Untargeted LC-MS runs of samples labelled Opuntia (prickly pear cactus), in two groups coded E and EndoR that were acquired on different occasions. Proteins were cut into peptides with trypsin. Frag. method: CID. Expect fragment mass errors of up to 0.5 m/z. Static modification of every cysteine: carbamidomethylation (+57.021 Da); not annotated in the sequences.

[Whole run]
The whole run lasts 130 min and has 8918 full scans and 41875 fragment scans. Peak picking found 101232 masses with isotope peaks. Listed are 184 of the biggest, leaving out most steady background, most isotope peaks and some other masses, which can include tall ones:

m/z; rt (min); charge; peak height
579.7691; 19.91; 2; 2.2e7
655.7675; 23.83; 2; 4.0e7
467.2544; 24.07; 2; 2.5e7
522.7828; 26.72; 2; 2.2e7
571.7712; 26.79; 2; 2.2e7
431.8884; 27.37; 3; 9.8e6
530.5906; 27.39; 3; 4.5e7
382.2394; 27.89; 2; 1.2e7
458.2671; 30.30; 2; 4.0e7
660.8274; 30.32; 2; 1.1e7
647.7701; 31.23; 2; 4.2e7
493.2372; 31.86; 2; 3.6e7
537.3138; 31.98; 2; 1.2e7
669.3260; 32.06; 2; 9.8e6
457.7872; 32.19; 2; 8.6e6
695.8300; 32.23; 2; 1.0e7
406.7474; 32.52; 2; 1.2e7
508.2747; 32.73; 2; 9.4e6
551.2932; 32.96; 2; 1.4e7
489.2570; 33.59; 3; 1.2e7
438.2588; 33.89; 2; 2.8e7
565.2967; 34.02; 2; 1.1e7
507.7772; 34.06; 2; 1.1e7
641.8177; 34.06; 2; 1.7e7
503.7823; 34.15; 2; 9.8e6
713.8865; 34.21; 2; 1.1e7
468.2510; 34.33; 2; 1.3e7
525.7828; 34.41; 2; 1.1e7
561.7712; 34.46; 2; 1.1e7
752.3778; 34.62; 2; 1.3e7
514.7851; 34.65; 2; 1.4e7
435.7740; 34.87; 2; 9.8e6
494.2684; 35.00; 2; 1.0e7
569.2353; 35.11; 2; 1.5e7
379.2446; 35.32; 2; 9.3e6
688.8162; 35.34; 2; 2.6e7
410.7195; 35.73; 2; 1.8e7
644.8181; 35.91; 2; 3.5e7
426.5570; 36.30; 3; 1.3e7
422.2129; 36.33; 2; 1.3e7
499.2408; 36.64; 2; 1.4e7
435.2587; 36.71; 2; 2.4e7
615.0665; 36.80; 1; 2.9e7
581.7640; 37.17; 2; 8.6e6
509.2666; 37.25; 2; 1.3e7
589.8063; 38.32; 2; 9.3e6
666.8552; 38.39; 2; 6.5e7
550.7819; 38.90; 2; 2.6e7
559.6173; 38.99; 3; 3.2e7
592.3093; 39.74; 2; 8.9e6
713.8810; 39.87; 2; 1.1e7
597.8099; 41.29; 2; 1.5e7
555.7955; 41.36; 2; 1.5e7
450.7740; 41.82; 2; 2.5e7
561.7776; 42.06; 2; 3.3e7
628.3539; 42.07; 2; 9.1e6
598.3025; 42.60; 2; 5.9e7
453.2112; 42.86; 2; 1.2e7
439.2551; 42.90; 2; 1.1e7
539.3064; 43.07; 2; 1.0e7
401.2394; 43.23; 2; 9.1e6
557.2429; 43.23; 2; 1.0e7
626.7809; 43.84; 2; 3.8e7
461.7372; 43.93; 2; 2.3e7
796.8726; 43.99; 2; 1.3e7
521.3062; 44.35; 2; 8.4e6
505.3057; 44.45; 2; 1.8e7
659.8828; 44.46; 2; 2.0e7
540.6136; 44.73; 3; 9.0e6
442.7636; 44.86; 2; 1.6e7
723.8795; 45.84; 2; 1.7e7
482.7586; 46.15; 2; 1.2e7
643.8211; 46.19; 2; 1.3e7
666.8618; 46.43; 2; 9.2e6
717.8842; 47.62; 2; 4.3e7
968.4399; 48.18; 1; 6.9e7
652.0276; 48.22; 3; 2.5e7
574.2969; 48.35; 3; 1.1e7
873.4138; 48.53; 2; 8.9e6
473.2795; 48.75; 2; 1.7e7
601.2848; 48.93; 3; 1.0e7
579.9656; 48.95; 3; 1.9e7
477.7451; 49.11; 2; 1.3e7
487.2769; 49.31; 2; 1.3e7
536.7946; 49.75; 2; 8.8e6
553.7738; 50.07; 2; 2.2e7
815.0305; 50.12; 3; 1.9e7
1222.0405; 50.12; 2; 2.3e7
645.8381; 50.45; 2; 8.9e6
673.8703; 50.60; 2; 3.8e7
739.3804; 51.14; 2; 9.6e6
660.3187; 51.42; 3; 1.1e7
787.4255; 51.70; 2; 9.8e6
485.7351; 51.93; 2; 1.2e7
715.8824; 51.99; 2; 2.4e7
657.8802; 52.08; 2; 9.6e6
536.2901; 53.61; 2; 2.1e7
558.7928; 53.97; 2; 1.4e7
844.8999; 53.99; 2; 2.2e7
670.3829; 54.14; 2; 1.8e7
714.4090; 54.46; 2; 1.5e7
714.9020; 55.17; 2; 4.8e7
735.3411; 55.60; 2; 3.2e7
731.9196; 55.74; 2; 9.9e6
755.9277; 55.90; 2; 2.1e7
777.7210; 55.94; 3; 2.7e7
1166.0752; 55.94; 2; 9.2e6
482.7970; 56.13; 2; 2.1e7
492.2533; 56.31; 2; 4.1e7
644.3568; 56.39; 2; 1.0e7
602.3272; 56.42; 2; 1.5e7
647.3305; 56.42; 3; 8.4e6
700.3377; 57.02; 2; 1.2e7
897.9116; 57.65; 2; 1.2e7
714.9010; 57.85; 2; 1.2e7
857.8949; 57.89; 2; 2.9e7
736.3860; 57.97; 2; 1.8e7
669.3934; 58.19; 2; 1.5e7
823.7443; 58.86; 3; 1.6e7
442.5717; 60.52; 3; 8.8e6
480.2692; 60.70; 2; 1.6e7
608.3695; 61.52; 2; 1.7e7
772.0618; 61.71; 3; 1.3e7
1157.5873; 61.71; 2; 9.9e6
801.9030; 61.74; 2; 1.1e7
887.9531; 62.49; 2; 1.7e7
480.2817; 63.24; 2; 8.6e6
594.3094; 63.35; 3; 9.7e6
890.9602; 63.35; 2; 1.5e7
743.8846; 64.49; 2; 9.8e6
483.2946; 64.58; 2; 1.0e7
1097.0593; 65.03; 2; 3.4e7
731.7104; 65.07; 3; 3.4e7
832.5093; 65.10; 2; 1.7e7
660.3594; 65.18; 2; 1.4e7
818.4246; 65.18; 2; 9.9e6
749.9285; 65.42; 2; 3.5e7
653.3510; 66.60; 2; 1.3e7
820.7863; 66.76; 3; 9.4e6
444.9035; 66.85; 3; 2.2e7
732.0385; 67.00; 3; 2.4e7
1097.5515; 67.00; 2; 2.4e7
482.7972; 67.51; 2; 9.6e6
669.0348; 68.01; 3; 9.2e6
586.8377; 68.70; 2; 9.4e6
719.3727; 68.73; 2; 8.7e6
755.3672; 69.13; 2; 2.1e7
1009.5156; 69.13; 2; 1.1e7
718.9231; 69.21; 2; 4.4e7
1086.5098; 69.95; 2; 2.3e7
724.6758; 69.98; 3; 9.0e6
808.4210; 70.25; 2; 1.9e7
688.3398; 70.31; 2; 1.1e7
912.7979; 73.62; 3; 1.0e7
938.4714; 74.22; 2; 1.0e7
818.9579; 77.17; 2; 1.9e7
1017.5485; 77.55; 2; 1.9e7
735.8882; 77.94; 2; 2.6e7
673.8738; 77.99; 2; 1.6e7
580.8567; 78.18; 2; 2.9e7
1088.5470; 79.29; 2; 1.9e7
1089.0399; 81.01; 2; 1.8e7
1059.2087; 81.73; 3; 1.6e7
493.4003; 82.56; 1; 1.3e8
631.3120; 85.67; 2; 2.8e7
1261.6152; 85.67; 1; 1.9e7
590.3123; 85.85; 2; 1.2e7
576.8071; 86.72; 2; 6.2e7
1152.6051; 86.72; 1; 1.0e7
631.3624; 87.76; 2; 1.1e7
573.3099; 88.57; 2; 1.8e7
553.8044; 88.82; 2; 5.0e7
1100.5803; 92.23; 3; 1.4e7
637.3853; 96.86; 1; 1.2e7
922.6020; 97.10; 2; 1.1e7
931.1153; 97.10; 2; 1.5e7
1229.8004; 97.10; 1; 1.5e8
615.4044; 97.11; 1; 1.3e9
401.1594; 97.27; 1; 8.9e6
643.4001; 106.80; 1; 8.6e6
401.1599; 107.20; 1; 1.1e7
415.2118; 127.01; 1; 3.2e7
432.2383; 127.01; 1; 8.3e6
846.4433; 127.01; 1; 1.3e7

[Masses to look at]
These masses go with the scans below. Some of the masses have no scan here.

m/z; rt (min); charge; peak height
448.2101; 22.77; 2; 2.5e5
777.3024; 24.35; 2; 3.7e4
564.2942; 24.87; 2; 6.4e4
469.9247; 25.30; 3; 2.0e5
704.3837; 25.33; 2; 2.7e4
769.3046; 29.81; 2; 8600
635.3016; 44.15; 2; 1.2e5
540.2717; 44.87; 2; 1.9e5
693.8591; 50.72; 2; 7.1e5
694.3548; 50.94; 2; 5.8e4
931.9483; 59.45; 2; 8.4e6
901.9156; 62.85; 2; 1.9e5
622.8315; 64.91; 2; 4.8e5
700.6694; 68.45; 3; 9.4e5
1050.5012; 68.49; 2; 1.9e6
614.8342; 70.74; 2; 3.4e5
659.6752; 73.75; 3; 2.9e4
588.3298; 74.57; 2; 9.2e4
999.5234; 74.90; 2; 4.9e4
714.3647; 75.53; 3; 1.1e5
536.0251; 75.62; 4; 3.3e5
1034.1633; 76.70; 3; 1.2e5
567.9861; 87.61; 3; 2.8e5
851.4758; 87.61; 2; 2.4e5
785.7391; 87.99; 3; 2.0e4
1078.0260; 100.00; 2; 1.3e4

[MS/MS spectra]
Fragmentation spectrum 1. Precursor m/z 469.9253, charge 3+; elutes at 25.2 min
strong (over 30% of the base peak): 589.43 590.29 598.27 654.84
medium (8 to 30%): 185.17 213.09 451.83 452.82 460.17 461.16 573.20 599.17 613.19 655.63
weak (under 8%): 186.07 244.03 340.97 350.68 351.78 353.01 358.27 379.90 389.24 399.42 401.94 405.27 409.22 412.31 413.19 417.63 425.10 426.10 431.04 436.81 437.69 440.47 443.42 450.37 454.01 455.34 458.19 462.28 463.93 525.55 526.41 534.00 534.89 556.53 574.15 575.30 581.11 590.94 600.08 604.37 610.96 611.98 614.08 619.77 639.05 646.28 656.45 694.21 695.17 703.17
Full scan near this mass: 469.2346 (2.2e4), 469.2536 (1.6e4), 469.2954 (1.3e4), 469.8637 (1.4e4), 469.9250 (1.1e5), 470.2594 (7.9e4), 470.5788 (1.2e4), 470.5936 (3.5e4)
Peak annotations:
| m/z | ion |
|---|---|
| 460.17 | y4 |
| 598.27 | y10++ |
| 654.84 | y11++ |
| 213.09 | b2 |
| 461.16 | y8-H2O++ |
| 185.17 | a2 |
| 589.43 | y10-H2O++ or b5-NH3 |
Candidate sequences:
1) VIQQHVENEIAK 0.95

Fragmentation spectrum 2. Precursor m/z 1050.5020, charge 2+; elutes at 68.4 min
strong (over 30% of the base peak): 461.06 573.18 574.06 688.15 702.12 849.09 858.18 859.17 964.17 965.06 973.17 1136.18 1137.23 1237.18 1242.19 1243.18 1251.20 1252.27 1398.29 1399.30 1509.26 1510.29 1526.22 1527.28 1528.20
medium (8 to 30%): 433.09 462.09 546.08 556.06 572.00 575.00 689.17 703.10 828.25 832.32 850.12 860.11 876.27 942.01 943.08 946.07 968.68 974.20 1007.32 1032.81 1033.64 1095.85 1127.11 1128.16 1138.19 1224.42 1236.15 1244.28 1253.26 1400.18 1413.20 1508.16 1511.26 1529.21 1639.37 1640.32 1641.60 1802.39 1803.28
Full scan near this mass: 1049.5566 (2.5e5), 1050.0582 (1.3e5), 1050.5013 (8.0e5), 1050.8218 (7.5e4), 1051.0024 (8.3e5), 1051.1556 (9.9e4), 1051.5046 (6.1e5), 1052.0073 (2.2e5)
Peak annotations:
| m/z | ion |
|---|---|
| 573.18 | y5 |
| 688.15 | y6 |
| 858.18 | y8 |
| 973.17 | y9 |
| 1136.18 | y10 |
| 1251.20 | y11 |
| 1398.29 | y12 |
| 1526.22 | y13 |
| 1639.37 | y14 |
| 1802.39 | y15 |
| 461.06 | b4 |
| 574.06 | b5 |
| 702.12 | b6 |
| 849.09 | b7 |
| 964.17 | b8 |
| 1127.11 | b9 |
| 1242.19 | b10 |
| 946.07 | b8-H2O |
| 546.08 | a5 |
| 556.06 | b5-H2O or y5-NH3 |
| 575.00 | b5 13C |
| 689.17 | y6 13C |
| 703.10 | b6 13C |
| 850.12 | b7 13C |
| 859.17 | y8 13C |
| 974.20 | y9 13C |
| 1137.23 | y10 13C |
| 1243.18 | b10 13C |
| 1252.27 | y11 13C |
| 1399.30 | y12 13C |
| 1640.32 | y14 13C |
| 1803.28 | y15 13C |
Candidate sequences:
1) PAEYLQFDYDGLDQNLAK 0.99

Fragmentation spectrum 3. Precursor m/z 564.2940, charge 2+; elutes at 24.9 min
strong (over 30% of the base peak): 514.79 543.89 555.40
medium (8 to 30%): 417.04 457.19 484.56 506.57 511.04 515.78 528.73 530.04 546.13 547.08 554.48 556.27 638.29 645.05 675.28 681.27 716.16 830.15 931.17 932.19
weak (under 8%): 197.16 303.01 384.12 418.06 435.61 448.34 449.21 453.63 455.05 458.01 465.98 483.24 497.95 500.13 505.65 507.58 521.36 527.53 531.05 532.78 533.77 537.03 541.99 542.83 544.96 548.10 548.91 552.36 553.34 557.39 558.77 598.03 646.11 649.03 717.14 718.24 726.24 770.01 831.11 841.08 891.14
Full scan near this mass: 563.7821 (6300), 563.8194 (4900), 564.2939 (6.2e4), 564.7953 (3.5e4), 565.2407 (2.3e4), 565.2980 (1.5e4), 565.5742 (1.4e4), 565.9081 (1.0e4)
Peak annotations:
| m/z | ion |
|---|---|
| 303.01 | y3 |
| 417.04 | y4 |
| 530.04 | y5 |
| 645.05 | y6 |
| 716.16 | y7 |
| 830.15 | y8 |
| 931.17 | y9 |
| 514.79 | y10++ |
| 598.03 | b6 |
| 457.19 | y9-H2O++ |
| 455.05 | a5 |
| 555.40 | parent-H2O++ |
| 418.06 | y4 13C |
| 531.05 | y5 13C |
| 646.11 | y6 13C |
| 717.14 | y7 13C |
| 831.11 | y8 13C |
| 932.19 | y9 13C |
Candidate sequences:
1) VPTNADINAGR 0.99

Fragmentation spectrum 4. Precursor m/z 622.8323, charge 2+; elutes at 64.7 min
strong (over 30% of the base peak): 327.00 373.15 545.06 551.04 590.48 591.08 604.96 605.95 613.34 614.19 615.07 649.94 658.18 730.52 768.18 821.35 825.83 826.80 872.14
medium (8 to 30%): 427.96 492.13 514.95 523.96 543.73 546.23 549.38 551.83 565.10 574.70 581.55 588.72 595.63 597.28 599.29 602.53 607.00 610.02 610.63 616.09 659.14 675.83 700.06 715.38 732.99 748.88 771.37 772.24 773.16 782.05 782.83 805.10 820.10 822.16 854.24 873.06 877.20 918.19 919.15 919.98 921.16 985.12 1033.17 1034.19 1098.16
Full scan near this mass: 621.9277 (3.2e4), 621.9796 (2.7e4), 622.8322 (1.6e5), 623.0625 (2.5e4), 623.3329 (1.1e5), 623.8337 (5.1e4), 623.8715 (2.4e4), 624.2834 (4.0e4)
Peak annotations:
| m/z | ion |
|---|---|
| 373.15 | y3 |
| 545.06 | y5 |
| 658.18 | y6 |
| 771.37 | y7 |
| 918.19 | y8 |
| 1033.17 | y9 |
| 327.00 | b4 |
| 700.06 | b7 |
| 872.14 | b9 |
| 985.12 | b10 |
| 1098.16 | b11 |
| 854.24 | b9-H2O |
| 613.34 | parent-H2O++ |
| 659.14 | y6 13C |
| 873.06 | b9 13C |
| 919.15 | y8 13C |
Candidate sequences:
1) PGGDM[Oxidation]ILGDLLK 0.99

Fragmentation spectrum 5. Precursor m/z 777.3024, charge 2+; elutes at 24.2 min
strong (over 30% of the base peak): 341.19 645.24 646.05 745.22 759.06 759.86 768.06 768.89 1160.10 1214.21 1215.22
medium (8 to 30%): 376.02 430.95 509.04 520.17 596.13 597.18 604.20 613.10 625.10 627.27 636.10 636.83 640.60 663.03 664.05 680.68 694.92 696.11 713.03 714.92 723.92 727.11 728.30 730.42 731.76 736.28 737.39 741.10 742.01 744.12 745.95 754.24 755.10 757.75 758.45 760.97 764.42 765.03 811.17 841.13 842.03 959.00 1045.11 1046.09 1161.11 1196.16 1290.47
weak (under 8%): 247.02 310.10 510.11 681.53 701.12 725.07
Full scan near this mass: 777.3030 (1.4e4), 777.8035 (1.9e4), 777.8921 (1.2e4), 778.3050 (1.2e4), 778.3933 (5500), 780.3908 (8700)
Peak annotations:
| m/z | ion |
|---|---|
| 310.10 | y2 |
| 625.10 | y5 |
| 754.24 | y6 |
| 841.13 | y7 |
| 1045.11 | y9 |
| 1160.10 | y10 |
| 645.24 | y11++ |
| 509.04 | b4 |
| 713.03 | b6 |
| 247.02 | b2-H2O |
| 376.02 | b3-H2O |
| 696.11 | b6-NH3 or y12++ |
| 768.06 | parent-H2O++ |
| 755.10 | y6 13C |
| 1046.09 | y9 13C |
| 1161.11 | y10 13C |
Candidate sequences:
1) YTEN[Deamidated]GM[Oxidation]SEDEAYK 0.99

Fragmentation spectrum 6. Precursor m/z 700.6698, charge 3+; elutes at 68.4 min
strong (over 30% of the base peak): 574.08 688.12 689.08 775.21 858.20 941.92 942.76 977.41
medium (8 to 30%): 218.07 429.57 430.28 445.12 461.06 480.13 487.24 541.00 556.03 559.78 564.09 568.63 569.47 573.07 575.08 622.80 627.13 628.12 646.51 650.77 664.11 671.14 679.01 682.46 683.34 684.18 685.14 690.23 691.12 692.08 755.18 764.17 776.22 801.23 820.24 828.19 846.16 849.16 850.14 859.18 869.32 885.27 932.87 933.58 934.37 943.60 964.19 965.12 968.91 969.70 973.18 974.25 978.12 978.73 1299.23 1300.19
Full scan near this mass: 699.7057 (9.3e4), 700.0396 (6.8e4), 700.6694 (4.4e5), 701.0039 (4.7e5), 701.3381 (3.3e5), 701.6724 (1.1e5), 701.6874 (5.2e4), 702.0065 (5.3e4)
Same neutral mass as scan 2, in a different charge state and at about the same time. The peaks in common include scan 2's b4, b5, b7, b8, y5, y6, y8 and y9.
Peak annotations:
| m/z | ion |
|---|---|
| 218.07 | y2 |
| 445.12 | y4 |
| 573.07 | y5 |
| 688.12 | y6 |
| 801.23 | y7 |
| 858.20 | y8 |
| 429.57 | y8++ |
| 973.18 | y9 |
| 487.24 | y9++ |
| 568.63 | y10++ |
| 820.24 | y14++ |
| 461.06 | b4 |
| 574.08 | b5 |
| 849.16 | b7 |
| 964.19 | b8 |
| 564.09 | b9++ |
| 1299.23 | b11 |
| 828.19 | b14++ |
| 885.27 | b15++ |
| 941.92 | b16++ |
| 977.41 | b17++ |
| 671.14 | y6-NH3 |
| 932.87 | b16-H2O++ |
| 556.03 | b5-H2O or y5-NH3 |
| 764.17 | b13++ or y13++ |
| 575.08 | b5 13C |
| 850.14 | b7 13C |
| 859.18 | y8 13C |
| 965.12 | b8 13C |
| 1300.19 | b11 13C |
Candidate sequences:
1) PAEYLQFDYDGLDQNLAK 0.98

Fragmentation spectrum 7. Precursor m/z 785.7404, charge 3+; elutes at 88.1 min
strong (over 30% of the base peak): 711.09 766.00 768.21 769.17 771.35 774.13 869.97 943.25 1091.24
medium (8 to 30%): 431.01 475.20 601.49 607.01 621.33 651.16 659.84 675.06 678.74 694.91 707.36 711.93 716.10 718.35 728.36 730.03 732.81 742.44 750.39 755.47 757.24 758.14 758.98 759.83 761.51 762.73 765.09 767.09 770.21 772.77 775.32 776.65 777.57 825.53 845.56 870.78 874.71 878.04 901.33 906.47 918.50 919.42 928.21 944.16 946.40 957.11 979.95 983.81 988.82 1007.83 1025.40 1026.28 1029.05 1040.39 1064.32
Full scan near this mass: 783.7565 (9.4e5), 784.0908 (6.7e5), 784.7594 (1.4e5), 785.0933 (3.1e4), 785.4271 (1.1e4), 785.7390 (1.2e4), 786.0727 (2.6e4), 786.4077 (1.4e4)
Peak annotations:
| m/z | ion |
|---|---|
| 675.06 | y12++ |
| 878.04 | y16++ |
| 906.47 | y17++ |
| 601.49 | b6 |
| 768.21 | b15++ |
| 825.53 | b16++ |
| 918.50 | b18++ |
| 1091.24 | b21++ |
Candidate sequences:
1) VLAFIGDGSFQVTAQDVSTMLR 0.35
2) VIAFIGDGSFQVTAQDVSTMIR 0.05
3) another sequence or form 0.60
The sequence fits with Ile and with Leu.

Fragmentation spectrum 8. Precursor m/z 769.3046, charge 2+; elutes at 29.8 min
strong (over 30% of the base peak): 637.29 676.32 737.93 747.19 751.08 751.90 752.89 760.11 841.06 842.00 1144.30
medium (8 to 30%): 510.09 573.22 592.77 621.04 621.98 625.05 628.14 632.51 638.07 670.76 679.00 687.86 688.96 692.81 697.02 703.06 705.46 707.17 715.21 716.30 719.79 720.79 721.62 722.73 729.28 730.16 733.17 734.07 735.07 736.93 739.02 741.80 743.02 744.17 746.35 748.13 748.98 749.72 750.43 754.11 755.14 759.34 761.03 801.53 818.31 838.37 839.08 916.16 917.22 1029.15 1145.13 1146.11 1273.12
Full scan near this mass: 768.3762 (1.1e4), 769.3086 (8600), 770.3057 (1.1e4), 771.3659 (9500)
Relative to scan 5, this peptide measures about 16.00 Da lighter. Recurring here: scan 5's y5 and y7. Shifted by that mass, divided by the ion's charge: scan 5's b6 to 697.02, y9 to 1029.15, y10 to 1144.30, y11++ to 637.29.
Peak annotations:
| m/z | ion |
|---|---|
| 510.09 | y4 |
| 625.05 | y5 |
| 841.06 | y7 |
| 1029.15 | y9 |
| 1144.30 | y10 |
| 1273.12 | y11 |
| 637.29 | y11++ |
| 697.02 | b6 |
| 679.00 | b6-H2O |
| 760.11 | parent-H2O++ |
| 1145.13 | y10 13C |
Candidate sequences:
1) YTEN[Deamidated]GMSEDEAYK 0.98

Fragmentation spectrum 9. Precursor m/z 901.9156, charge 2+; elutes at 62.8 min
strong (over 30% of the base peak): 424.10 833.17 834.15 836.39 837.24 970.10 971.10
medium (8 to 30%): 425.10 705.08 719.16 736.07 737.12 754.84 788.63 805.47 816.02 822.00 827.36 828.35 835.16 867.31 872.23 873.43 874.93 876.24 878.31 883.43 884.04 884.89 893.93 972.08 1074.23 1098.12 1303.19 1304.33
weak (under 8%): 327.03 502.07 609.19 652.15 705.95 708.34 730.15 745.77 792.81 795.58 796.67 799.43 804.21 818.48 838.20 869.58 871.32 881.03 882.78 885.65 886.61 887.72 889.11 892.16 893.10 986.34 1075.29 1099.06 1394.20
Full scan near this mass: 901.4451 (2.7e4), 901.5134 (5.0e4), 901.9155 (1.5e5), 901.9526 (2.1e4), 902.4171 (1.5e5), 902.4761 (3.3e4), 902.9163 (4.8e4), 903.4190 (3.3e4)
Peak annotations:
| m/z | ion |
|---|---|
| 816.02 | y7 |
| 970.10 | y9 |
| 1098.12 | y10 |
| 705.08 | b6 |
| 833.17 | b7 |
| 1074.23 | b10 |
| 754.84 | b14++ |
| 836.39 | b15++ or y15-H2O++ |
| 705.95 | b6 13C |
| 834.15 | b7 13C |
| 971.10 | y9 13C |
| 1075.29 | b10 13C |
| 1099.06 | y10 13C |
Candidate sequences:
1) LHPDLEQPGSGDFDYI 0.90

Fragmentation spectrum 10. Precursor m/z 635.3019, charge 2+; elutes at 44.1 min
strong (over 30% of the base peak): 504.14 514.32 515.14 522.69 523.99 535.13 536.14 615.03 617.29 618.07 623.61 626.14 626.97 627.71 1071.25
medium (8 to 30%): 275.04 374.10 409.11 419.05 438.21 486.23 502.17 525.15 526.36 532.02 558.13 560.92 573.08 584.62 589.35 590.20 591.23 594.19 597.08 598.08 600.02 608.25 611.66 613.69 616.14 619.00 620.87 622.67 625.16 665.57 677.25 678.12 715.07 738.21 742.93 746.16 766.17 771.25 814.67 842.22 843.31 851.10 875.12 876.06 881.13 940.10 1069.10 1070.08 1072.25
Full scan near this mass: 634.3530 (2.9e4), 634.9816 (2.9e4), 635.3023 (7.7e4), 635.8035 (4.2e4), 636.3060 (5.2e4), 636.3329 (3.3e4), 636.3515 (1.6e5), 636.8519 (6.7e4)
Peak annotations:
| m/z | ion |
|---|---|
| 409.11 | y3 |
| 523.99 | y4 |
| 766.17 | y6 |
| 940.10 | y8 |
| 1069.10 | y9 |
| 535.13 | y9++ |
| 504.14 | b5 |
| 746.16 | b7 |
| 615.03 | b6-H2O |
| 626.14 | parent-H2O++ |
| 525.15 | y4 13C |
Candidate sequences:
1) SIESSELDFSR 0.98

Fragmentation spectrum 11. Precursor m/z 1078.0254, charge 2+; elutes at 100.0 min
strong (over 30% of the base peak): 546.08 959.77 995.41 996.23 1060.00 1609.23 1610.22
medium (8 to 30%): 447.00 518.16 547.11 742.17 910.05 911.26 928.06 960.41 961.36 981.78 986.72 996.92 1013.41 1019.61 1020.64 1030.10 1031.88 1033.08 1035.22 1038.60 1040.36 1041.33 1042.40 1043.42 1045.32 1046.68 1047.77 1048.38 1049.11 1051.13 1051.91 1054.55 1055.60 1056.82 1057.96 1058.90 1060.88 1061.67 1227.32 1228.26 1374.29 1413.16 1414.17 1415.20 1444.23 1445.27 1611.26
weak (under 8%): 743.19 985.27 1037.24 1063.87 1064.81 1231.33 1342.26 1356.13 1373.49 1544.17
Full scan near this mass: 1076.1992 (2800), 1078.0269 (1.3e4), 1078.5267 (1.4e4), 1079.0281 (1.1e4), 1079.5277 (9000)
Peak annotations:
| m/z | ion |
|---|---|
| 928.06 | y9 |
| 447.00 | b3 |
| 546.08 | b4 |
| 742.17 | b6 |
| 1013.41 | b9 |
| 1227.32 | b11 |
| 1342.26 | b12 |
| 995.41 | b9-H2O |
| 518.16 | a4 |
| 985.27 | a9 |
| 547.11 | b4 13C |
| 743.19 | b6 13C |
| 996.23 | b9-H2O 13C |
| 1228.26 | b11 13C |
Candidate sequences:
1) FLWVPVTGLDVDSDAGM[Oxidation]VAF 0.40
2) another sequence or form 0.60

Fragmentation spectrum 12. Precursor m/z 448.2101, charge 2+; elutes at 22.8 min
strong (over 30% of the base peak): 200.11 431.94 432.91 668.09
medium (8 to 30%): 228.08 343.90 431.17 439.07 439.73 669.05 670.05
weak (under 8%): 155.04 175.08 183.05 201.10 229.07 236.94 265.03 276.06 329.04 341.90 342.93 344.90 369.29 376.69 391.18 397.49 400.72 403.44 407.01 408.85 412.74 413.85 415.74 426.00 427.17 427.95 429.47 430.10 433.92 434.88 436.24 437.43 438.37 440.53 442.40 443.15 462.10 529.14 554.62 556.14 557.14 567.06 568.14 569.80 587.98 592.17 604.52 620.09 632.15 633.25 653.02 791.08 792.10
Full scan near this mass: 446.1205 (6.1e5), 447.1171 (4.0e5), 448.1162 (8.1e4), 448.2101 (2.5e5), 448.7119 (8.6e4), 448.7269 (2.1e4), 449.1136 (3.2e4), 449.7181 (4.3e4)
Peak annotations:
| m/z | ion |
|---|---|
| 407.01 | y3 |
| 567.06 | y4 |
| 668.09 | y5 |
| 391.18 | y6++ |
| 228.08 | b2 |
| 329.04 | b3 |
| 200.11 | a2 |
| 439.07 | parent-H2O++ |
| 669.05 | y5 13C |
Candidate sequences:
1) NITCMTR 0.98

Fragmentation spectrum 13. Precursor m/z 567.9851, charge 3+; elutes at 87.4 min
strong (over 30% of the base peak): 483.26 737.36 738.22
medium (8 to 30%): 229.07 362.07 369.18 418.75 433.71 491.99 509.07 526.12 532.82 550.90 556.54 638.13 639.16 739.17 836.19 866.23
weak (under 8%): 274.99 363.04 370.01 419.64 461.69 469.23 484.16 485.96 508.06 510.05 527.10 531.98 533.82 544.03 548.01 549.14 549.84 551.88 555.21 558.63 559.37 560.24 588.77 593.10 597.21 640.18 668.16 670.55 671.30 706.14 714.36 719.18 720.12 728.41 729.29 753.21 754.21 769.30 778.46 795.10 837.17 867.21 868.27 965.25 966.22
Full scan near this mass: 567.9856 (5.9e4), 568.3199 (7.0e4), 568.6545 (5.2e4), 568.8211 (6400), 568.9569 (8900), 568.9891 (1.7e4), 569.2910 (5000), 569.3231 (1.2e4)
Peak annotations:
| m/z | ion |
|---|---|
| 274.99 | y2 |
| 362.07 | y3 |
| 509.07 | y4 |
| 638.13 | y5 |
| 369.18 | y6++ |
| 836.19 | y7 |
| 418.75 | y7++ |
| 737.36 | y14++ |
| 229.07 | b2 |
| 526.12 | b5 |
| 753.21 | b8 |
| 866.23 | b9 |
| 433.71 | b9++ |
| 483.26 | b10++ |
| 532.82 | b11++ |
| 491.99 | y4-NH3 |
| 719.18 | y6-H2O |
| 508.06 | b5-H2O |
| 363.04 | y3 13C |
| 510.05 | y4 13C |
| 527.10 | b5 13C |
| 754.21 | b8 13C |
| 837.17 | y7 13C |
| 867.21 | b9 13C |
Candidate sequences:
1) IDPSILGGLVVEFSQK 0.99

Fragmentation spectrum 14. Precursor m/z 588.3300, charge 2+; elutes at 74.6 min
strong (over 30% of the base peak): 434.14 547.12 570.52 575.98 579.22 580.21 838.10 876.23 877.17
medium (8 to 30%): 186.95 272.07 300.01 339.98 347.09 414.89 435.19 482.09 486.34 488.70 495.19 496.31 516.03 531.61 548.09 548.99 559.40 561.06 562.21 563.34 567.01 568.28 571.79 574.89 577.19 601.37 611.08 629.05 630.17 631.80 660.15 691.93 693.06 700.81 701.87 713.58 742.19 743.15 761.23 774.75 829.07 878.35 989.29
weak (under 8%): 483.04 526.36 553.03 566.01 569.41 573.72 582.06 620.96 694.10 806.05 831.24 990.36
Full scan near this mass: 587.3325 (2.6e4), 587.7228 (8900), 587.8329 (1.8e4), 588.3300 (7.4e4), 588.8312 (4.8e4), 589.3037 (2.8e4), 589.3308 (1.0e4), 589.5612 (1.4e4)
Peak annotations:
| m/z | ion |
|---|---|
| 347.09 | y3 |
| 434.14 | y4 |
| 547.12 | y5 |
| 660.15 | y6 |
| 761.23 | y7 |
| 876.23 | y8 |
| 989.29 | y9 |
| 495.19 | y9++ |
| 186.95 | b2 |
| 300.01 | b3 |
| 414.89 | b4 |
| 516.03 | b5 |
| 629.05 | b6 |
| 742.19 | b7 |
| 829.07 | b8 |
| 611.08 | b6-H2O |
| 272.07 | a3 |
| 579.22 | parent-H2O++ |
| 435.19 | y4 13C |
| 548.09 | y5 13C |
| 743.15 | b7 13C |
| 877.17 | y8 13C |
| 990.36 | y9 13C |
Candidate sequences:
1) DAIDTIISSIK 0.99

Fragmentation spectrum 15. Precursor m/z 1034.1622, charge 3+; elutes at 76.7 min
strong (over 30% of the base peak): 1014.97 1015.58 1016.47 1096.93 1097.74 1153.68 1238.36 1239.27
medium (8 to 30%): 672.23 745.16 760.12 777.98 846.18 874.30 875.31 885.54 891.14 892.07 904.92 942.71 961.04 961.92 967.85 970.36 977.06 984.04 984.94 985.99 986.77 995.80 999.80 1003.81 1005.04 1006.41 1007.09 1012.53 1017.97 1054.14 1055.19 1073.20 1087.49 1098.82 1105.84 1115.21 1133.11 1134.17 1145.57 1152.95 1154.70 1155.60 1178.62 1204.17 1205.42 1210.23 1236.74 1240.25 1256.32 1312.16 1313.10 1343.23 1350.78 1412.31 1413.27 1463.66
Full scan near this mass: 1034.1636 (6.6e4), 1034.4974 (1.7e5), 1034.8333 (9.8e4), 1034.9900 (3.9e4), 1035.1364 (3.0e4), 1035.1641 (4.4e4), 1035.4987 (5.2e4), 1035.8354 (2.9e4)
Peak annotations:
| m/z | ion |
|---|---|
| 874.30 | y7 |
| 885.54 | y15++ |
| 1015.58 | y17++ |
| 1096.93 | y18++ |
| 1153.68 | y19++ |
| 1210.23 | y20++ |
| 1238.36 | y21++ |
| 1312.16 | y22++ |
| 1178.62 | b20++ |
| 1463.66 | b25++ |
Candidate sequences:
1) LYSNFGLLYPYGHEELAVCEDIDQVR 0.99

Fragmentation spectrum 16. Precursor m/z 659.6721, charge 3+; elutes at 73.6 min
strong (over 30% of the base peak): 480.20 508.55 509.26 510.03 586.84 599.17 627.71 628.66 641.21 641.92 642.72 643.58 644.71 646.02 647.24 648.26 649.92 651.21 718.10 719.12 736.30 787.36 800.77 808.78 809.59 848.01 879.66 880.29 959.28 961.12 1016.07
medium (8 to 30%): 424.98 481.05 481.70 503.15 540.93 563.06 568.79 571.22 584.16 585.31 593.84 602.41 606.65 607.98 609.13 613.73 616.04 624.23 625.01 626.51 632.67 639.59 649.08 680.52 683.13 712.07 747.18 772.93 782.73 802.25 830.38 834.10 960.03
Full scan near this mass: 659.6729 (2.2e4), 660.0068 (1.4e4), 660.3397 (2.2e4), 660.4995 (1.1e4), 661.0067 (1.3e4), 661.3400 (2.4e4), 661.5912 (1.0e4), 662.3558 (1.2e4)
Peak annotations:
| m/z | ion |
|---|---|
| 747.18 | y6 |
| 959.28 | y8 |
| 1016.07 | y9 |
| 508.55 | y9++ |
| 718.10 | y13++ |
| 848.01 | b8 |
| 961.12 | b9 |
| 736.30 | b14++ |
| 800.77 | b15++ |
| 683.13 | b7-H2O |
| 606.65 | b12-H2O++ |
Candidate sequences:
1) QLAVMSAFLGPDQLETEK 0.90

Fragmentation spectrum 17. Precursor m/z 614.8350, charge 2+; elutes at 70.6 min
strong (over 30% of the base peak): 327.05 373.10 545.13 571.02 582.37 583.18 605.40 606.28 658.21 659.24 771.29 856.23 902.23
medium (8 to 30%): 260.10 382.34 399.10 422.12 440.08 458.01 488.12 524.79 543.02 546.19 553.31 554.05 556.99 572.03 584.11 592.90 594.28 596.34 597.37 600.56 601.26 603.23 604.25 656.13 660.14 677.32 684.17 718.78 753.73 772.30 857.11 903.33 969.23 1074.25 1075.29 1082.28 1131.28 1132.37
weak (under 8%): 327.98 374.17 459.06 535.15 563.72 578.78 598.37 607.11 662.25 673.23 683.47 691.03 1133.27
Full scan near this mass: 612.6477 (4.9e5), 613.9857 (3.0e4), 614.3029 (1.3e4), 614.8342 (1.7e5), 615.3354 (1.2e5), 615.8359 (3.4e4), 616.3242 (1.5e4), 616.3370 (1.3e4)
Against scan 4, this peptide measures about 15.99 Da lighter. Recurring here: that scan's b4, y3, y5, y6 and y7. Shifted by that mass: that scan's b7 to 684.17, b9 to 856.23, b10 to 969.23, b11 to 1082.28, y8 to 902.23.
Peak annotations:
| m/z | ion |
|---|---|
| 260.10 | y2 |
| 373.10 | y3 |
| 488.12 | y4 |
| 545.13 | y5 |
| 658.21 | y6 |
| 771.29 | y7 |
| 902.23 | y8 |
| 1131.28 | y11 |
| 327.05 | b4 |
| 458.01 | b5 |
| 571.02 | b6 |
| 684.17 | b7 |
| 856.23 | b9 |
| 969.23 | b10 |
| 1082.28 | b11 |
| 656.13 | a7 |
| 605.40 | parent-H2O++ |
| 374.17 | y3 13C |
| 459.06 | b5 13C |
| 546.19 | y5 13C |
| 572.03 | b6 13C |
| 659.24 | y6 13C |
| 772.30 | y7 13C |
| 857.11 | b9 13C |
| 903.33 | y8 13C |
| 1132.37 | y11 13C |
Candidate sequences:
1) PGGDMILGDLLK 0.99

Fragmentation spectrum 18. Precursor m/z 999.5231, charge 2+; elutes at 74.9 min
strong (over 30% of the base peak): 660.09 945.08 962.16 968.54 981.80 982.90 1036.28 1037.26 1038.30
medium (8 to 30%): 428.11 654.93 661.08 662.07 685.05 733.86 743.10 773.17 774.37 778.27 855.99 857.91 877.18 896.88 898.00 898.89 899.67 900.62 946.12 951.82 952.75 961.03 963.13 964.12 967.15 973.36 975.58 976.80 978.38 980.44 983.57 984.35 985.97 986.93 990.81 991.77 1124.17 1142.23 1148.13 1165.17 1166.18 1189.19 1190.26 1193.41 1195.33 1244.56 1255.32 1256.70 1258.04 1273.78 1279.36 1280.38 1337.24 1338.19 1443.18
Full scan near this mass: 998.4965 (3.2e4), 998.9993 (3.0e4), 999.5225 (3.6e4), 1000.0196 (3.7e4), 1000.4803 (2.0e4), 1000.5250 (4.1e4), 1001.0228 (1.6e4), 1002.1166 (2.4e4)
Peak annotations:
| m/z | ion |
|---|---|
| 743.10 | y7 |
| 1036.28 | y10 |
| 1279.36 | y12 |
| 962.16 | b8 |
| 1255.32 | b11 |
| 945.08 | b8-NH3 |
| 946.12 | b8-NH3 13C |
| 963.13 | b8 13C |
| 1037.26 | y10 13C |
Candidate sequences:
1) SNWAFLNEPPVIASEVPK 0.45
2) another sequence or form 0.55

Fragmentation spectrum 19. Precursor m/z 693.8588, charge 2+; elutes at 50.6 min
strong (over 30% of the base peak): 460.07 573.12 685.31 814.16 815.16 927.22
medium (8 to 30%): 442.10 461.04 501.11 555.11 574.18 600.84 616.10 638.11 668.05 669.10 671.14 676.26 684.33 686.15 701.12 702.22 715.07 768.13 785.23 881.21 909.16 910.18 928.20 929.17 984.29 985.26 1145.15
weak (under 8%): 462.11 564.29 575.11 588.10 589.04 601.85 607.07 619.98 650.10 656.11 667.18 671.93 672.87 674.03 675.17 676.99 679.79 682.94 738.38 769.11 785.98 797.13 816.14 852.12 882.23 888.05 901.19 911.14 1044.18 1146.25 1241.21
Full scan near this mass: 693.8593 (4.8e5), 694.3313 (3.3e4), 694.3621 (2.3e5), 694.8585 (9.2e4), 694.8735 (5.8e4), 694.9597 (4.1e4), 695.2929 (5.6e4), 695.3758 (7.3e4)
Peak annotations:
| m/z | ion |
|---|---|
| 460.07 | y4 |
| 573.12 | y5 |
| 701.12 | y6 |
| 984.29 | y9 |
| 600.84 | y11++ |
| 686.15 | b7 |
| 668.05 | b7-H2O |
| 909.16 | b9-H2O |
| 442.10 | y4-H2O or b5-H2O |
| 555.11 | y5-H2O or b6-H2O |
| 814.16 | y7 or b8 |
| 927.22 | b9 or y8 |
| 461.04 | y4 13C |
| 574.18 | y5 13C |
| 910.18 | b9-H2O 13C |
Candidate sequences:
1) GESEGLLQLPTDK 0.99

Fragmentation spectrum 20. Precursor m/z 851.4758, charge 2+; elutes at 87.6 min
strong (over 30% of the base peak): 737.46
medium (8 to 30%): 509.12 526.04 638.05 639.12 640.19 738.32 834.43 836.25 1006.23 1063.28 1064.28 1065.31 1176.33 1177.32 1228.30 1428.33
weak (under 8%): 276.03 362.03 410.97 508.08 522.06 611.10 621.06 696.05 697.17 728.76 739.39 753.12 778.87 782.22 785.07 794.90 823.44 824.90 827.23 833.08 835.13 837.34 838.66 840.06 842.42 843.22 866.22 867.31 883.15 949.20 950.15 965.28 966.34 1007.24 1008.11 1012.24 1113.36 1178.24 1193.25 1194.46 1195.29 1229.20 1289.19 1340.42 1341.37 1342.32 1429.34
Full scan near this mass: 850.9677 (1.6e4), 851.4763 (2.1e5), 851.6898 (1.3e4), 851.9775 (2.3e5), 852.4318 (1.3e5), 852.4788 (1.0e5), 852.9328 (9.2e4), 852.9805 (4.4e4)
The same neutral mass as scan 13, at another charge and at about the same time. Shared peaks include that scan's b5, b8, b9, y3, y4, y5, y7 and y14++.
Peak annotations:
| m/z | ion |
|---|---|
| 362.03 | y3 |
| 509.12 | y4 |
| 638.05 | y5 |
| 836.25 | y7 |
| 949.20 | y8 |
| 1006.23 | y9 |
| 1063.28 | y10 |
| 1176.33 | y11 |
| 737.46 | y14++ |
| 794.90 | y15++ |
| 526.04 | b5 |
| 639.12 | b6 |
| 696.05 | b7 |
| 753.12 | b8 |
| 866.22 | b9 |
| 965.28 | b10 |
| 1064.28 | b11 |
| 1193.25 | b12 |
| 1340.42 | b13 |
| 508.08 | b5-H2O |
| 611.10 | a6 |
| 640.19 | b6 13C |
| 697.17 | b7 13C |
| 837.34 | y7 13C |
| 966.34 | b10 13C |
| 1007.24 | y9 13C |
| 1065.31 | b11 13C |
Candidate sequences:
1) IDPSILGGLVVEFSQK 0.99

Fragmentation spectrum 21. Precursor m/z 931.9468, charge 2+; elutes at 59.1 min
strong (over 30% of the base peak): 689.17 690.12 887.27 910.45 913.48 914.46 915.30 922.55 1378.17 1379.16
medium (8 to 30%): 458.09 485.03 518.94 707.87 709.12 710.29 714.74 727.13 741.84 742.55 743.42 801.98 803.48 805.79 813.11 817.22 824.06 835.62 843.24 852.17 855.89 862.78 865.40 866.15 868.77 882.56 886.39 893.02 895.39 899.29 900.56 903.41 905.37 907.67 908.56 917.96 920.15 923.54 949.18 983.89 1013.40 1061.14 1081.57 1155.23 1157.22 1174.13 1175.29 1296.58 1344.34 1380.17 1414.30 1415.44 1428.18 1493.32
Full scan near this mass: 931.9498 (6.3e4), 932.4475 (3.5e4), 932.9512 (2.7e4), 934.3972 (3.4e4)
Peak annotations:
| m/z | ion |
|---|---|
| 518.94 | y4 |
| 689.17 | y6 |
| 801.98 | y7 |
| 949.18 | y8 |
| 1378.17 | y13 |
| 1493.32 | y14 |
| 903.41 | y17++ |
| 485.03 | b5 |
| 813.11 | b9 |
| 914.46 | b10 |
| 1061.14 | b11 |
| 1344.34 | b14 |
| 709.12 | b8-NH3 |
| 922.55 | parent-H2O++ |
| 710.29 | b8-NH3 13C |
| 915.30 | b10 13C |
Candidate sequences:
1) GAQLDPSGSTFLGLDDNR 0.99

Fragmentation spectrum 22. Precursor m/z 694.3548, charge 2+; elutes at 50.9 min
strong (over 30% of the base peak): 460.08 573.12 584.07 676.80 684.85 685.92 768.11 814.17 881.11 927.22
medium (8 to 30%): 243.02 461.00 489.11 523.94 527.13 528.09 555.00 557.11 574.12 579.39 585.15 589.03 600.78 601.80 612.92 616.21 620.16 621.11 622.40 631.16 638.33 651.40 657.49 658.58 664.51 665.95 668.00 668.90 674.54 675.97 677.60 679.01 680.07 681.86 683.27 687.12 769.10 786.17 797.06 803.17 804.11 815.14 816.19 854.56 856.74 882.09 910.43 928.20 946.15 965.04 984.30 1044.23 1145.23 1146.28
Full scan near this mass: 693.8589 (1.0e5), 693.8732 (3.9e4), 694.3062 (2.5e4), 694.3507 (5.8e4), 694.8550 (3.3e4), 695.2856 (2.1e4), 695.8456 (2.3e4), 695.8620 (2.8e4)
Peak annotations: no assignments
Candidate sequences: unknown

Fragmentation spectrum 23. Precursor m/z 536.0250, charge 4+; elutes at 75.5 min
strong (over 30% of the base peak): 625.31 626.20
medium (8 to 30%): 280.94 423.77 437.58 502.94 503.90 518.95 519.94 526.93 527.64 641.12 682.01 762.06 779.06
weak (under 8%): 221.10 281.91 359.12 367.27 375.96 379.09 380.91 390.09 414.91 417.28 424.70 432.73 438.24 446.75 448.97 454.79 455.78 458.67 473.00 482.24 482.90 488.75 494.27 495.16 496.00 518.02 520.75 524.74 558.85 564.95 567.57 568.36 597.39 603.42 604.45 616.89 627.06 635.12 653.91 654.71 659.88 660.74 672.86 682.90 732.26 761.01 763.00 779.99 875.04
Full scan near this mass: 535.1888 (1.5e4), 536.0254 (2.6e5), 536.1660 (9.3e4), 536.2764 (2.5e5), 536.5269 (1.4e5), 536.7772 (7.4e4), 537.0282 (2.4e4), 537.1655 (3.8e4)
Peak annotations:
| m/z | ion |
|---|---|
| 494.27 | y9++ |
| 625.31 | y11++ |
| 682.01 | y12++ |
| 526.93 | y14+++ |
| 641.12 | y17+++ |
| 221.10 | b2 |
Candidate sequences:
1) YGLDDNTIDFIGHALALHR 0.99

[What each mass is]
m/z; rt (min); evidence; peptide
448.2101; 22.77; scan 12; NITCMTR
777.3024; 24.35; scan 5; YTEN[Deamidated]GM[Oxidation]SEDEAYK
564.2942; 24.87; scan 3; VPTNADINAGR
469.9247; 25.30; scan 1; VIQQHVENEIAK
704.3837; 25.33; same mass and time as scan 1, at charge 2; VIQQHVENEIAK
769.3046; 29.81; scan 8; YTEN[Deamidated]GMSEDEAYK
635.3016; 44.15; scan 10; SIESSELDFSR
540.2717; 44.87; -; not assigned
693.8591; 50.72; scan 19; GESEGLLQLPTDK
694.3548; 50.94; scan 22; not assigned
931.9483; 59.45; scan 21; GAQLDPSGSTFLGLDDNR
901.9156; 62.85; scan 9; LHPDLEQPGSGDFDYI
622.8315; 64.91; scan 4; PGGDM[Oxidation]ILGDLLK
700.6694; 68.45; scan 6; PAEYLQFDYDGLDQNLAK
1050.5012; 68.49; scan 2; PAEYLQFDYDGLDQNLAK
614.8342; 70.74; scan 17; PGGDMILGDLLK
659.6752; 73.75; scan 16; QLAVMSAFLGPDQLETEK
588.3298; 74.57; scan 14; DAIDTIISSIK
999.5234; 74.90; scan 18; SNWAFLNEPPVIASEVPK (only a guess)
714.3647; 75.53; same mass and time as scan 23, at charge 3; YGLDDNTIDFIGHALALHR
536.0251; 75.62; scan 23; YGLDDNTIDFIGHALALHR
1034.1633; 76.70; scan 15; LYSNFGLLYPYGHEELAVCEDIDQVR
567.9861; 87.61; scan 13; IDPSILGGLVVEFSQK
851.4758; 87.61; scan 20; IDPSILGGLVVEFSQK
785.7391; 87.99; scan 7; VLAFIGDGSFQVTAQDVSTMLR (only a guess)
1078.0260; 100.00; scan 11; FLWVPVTGLDVDSDAGM[Oxidation]VAF (only a guess)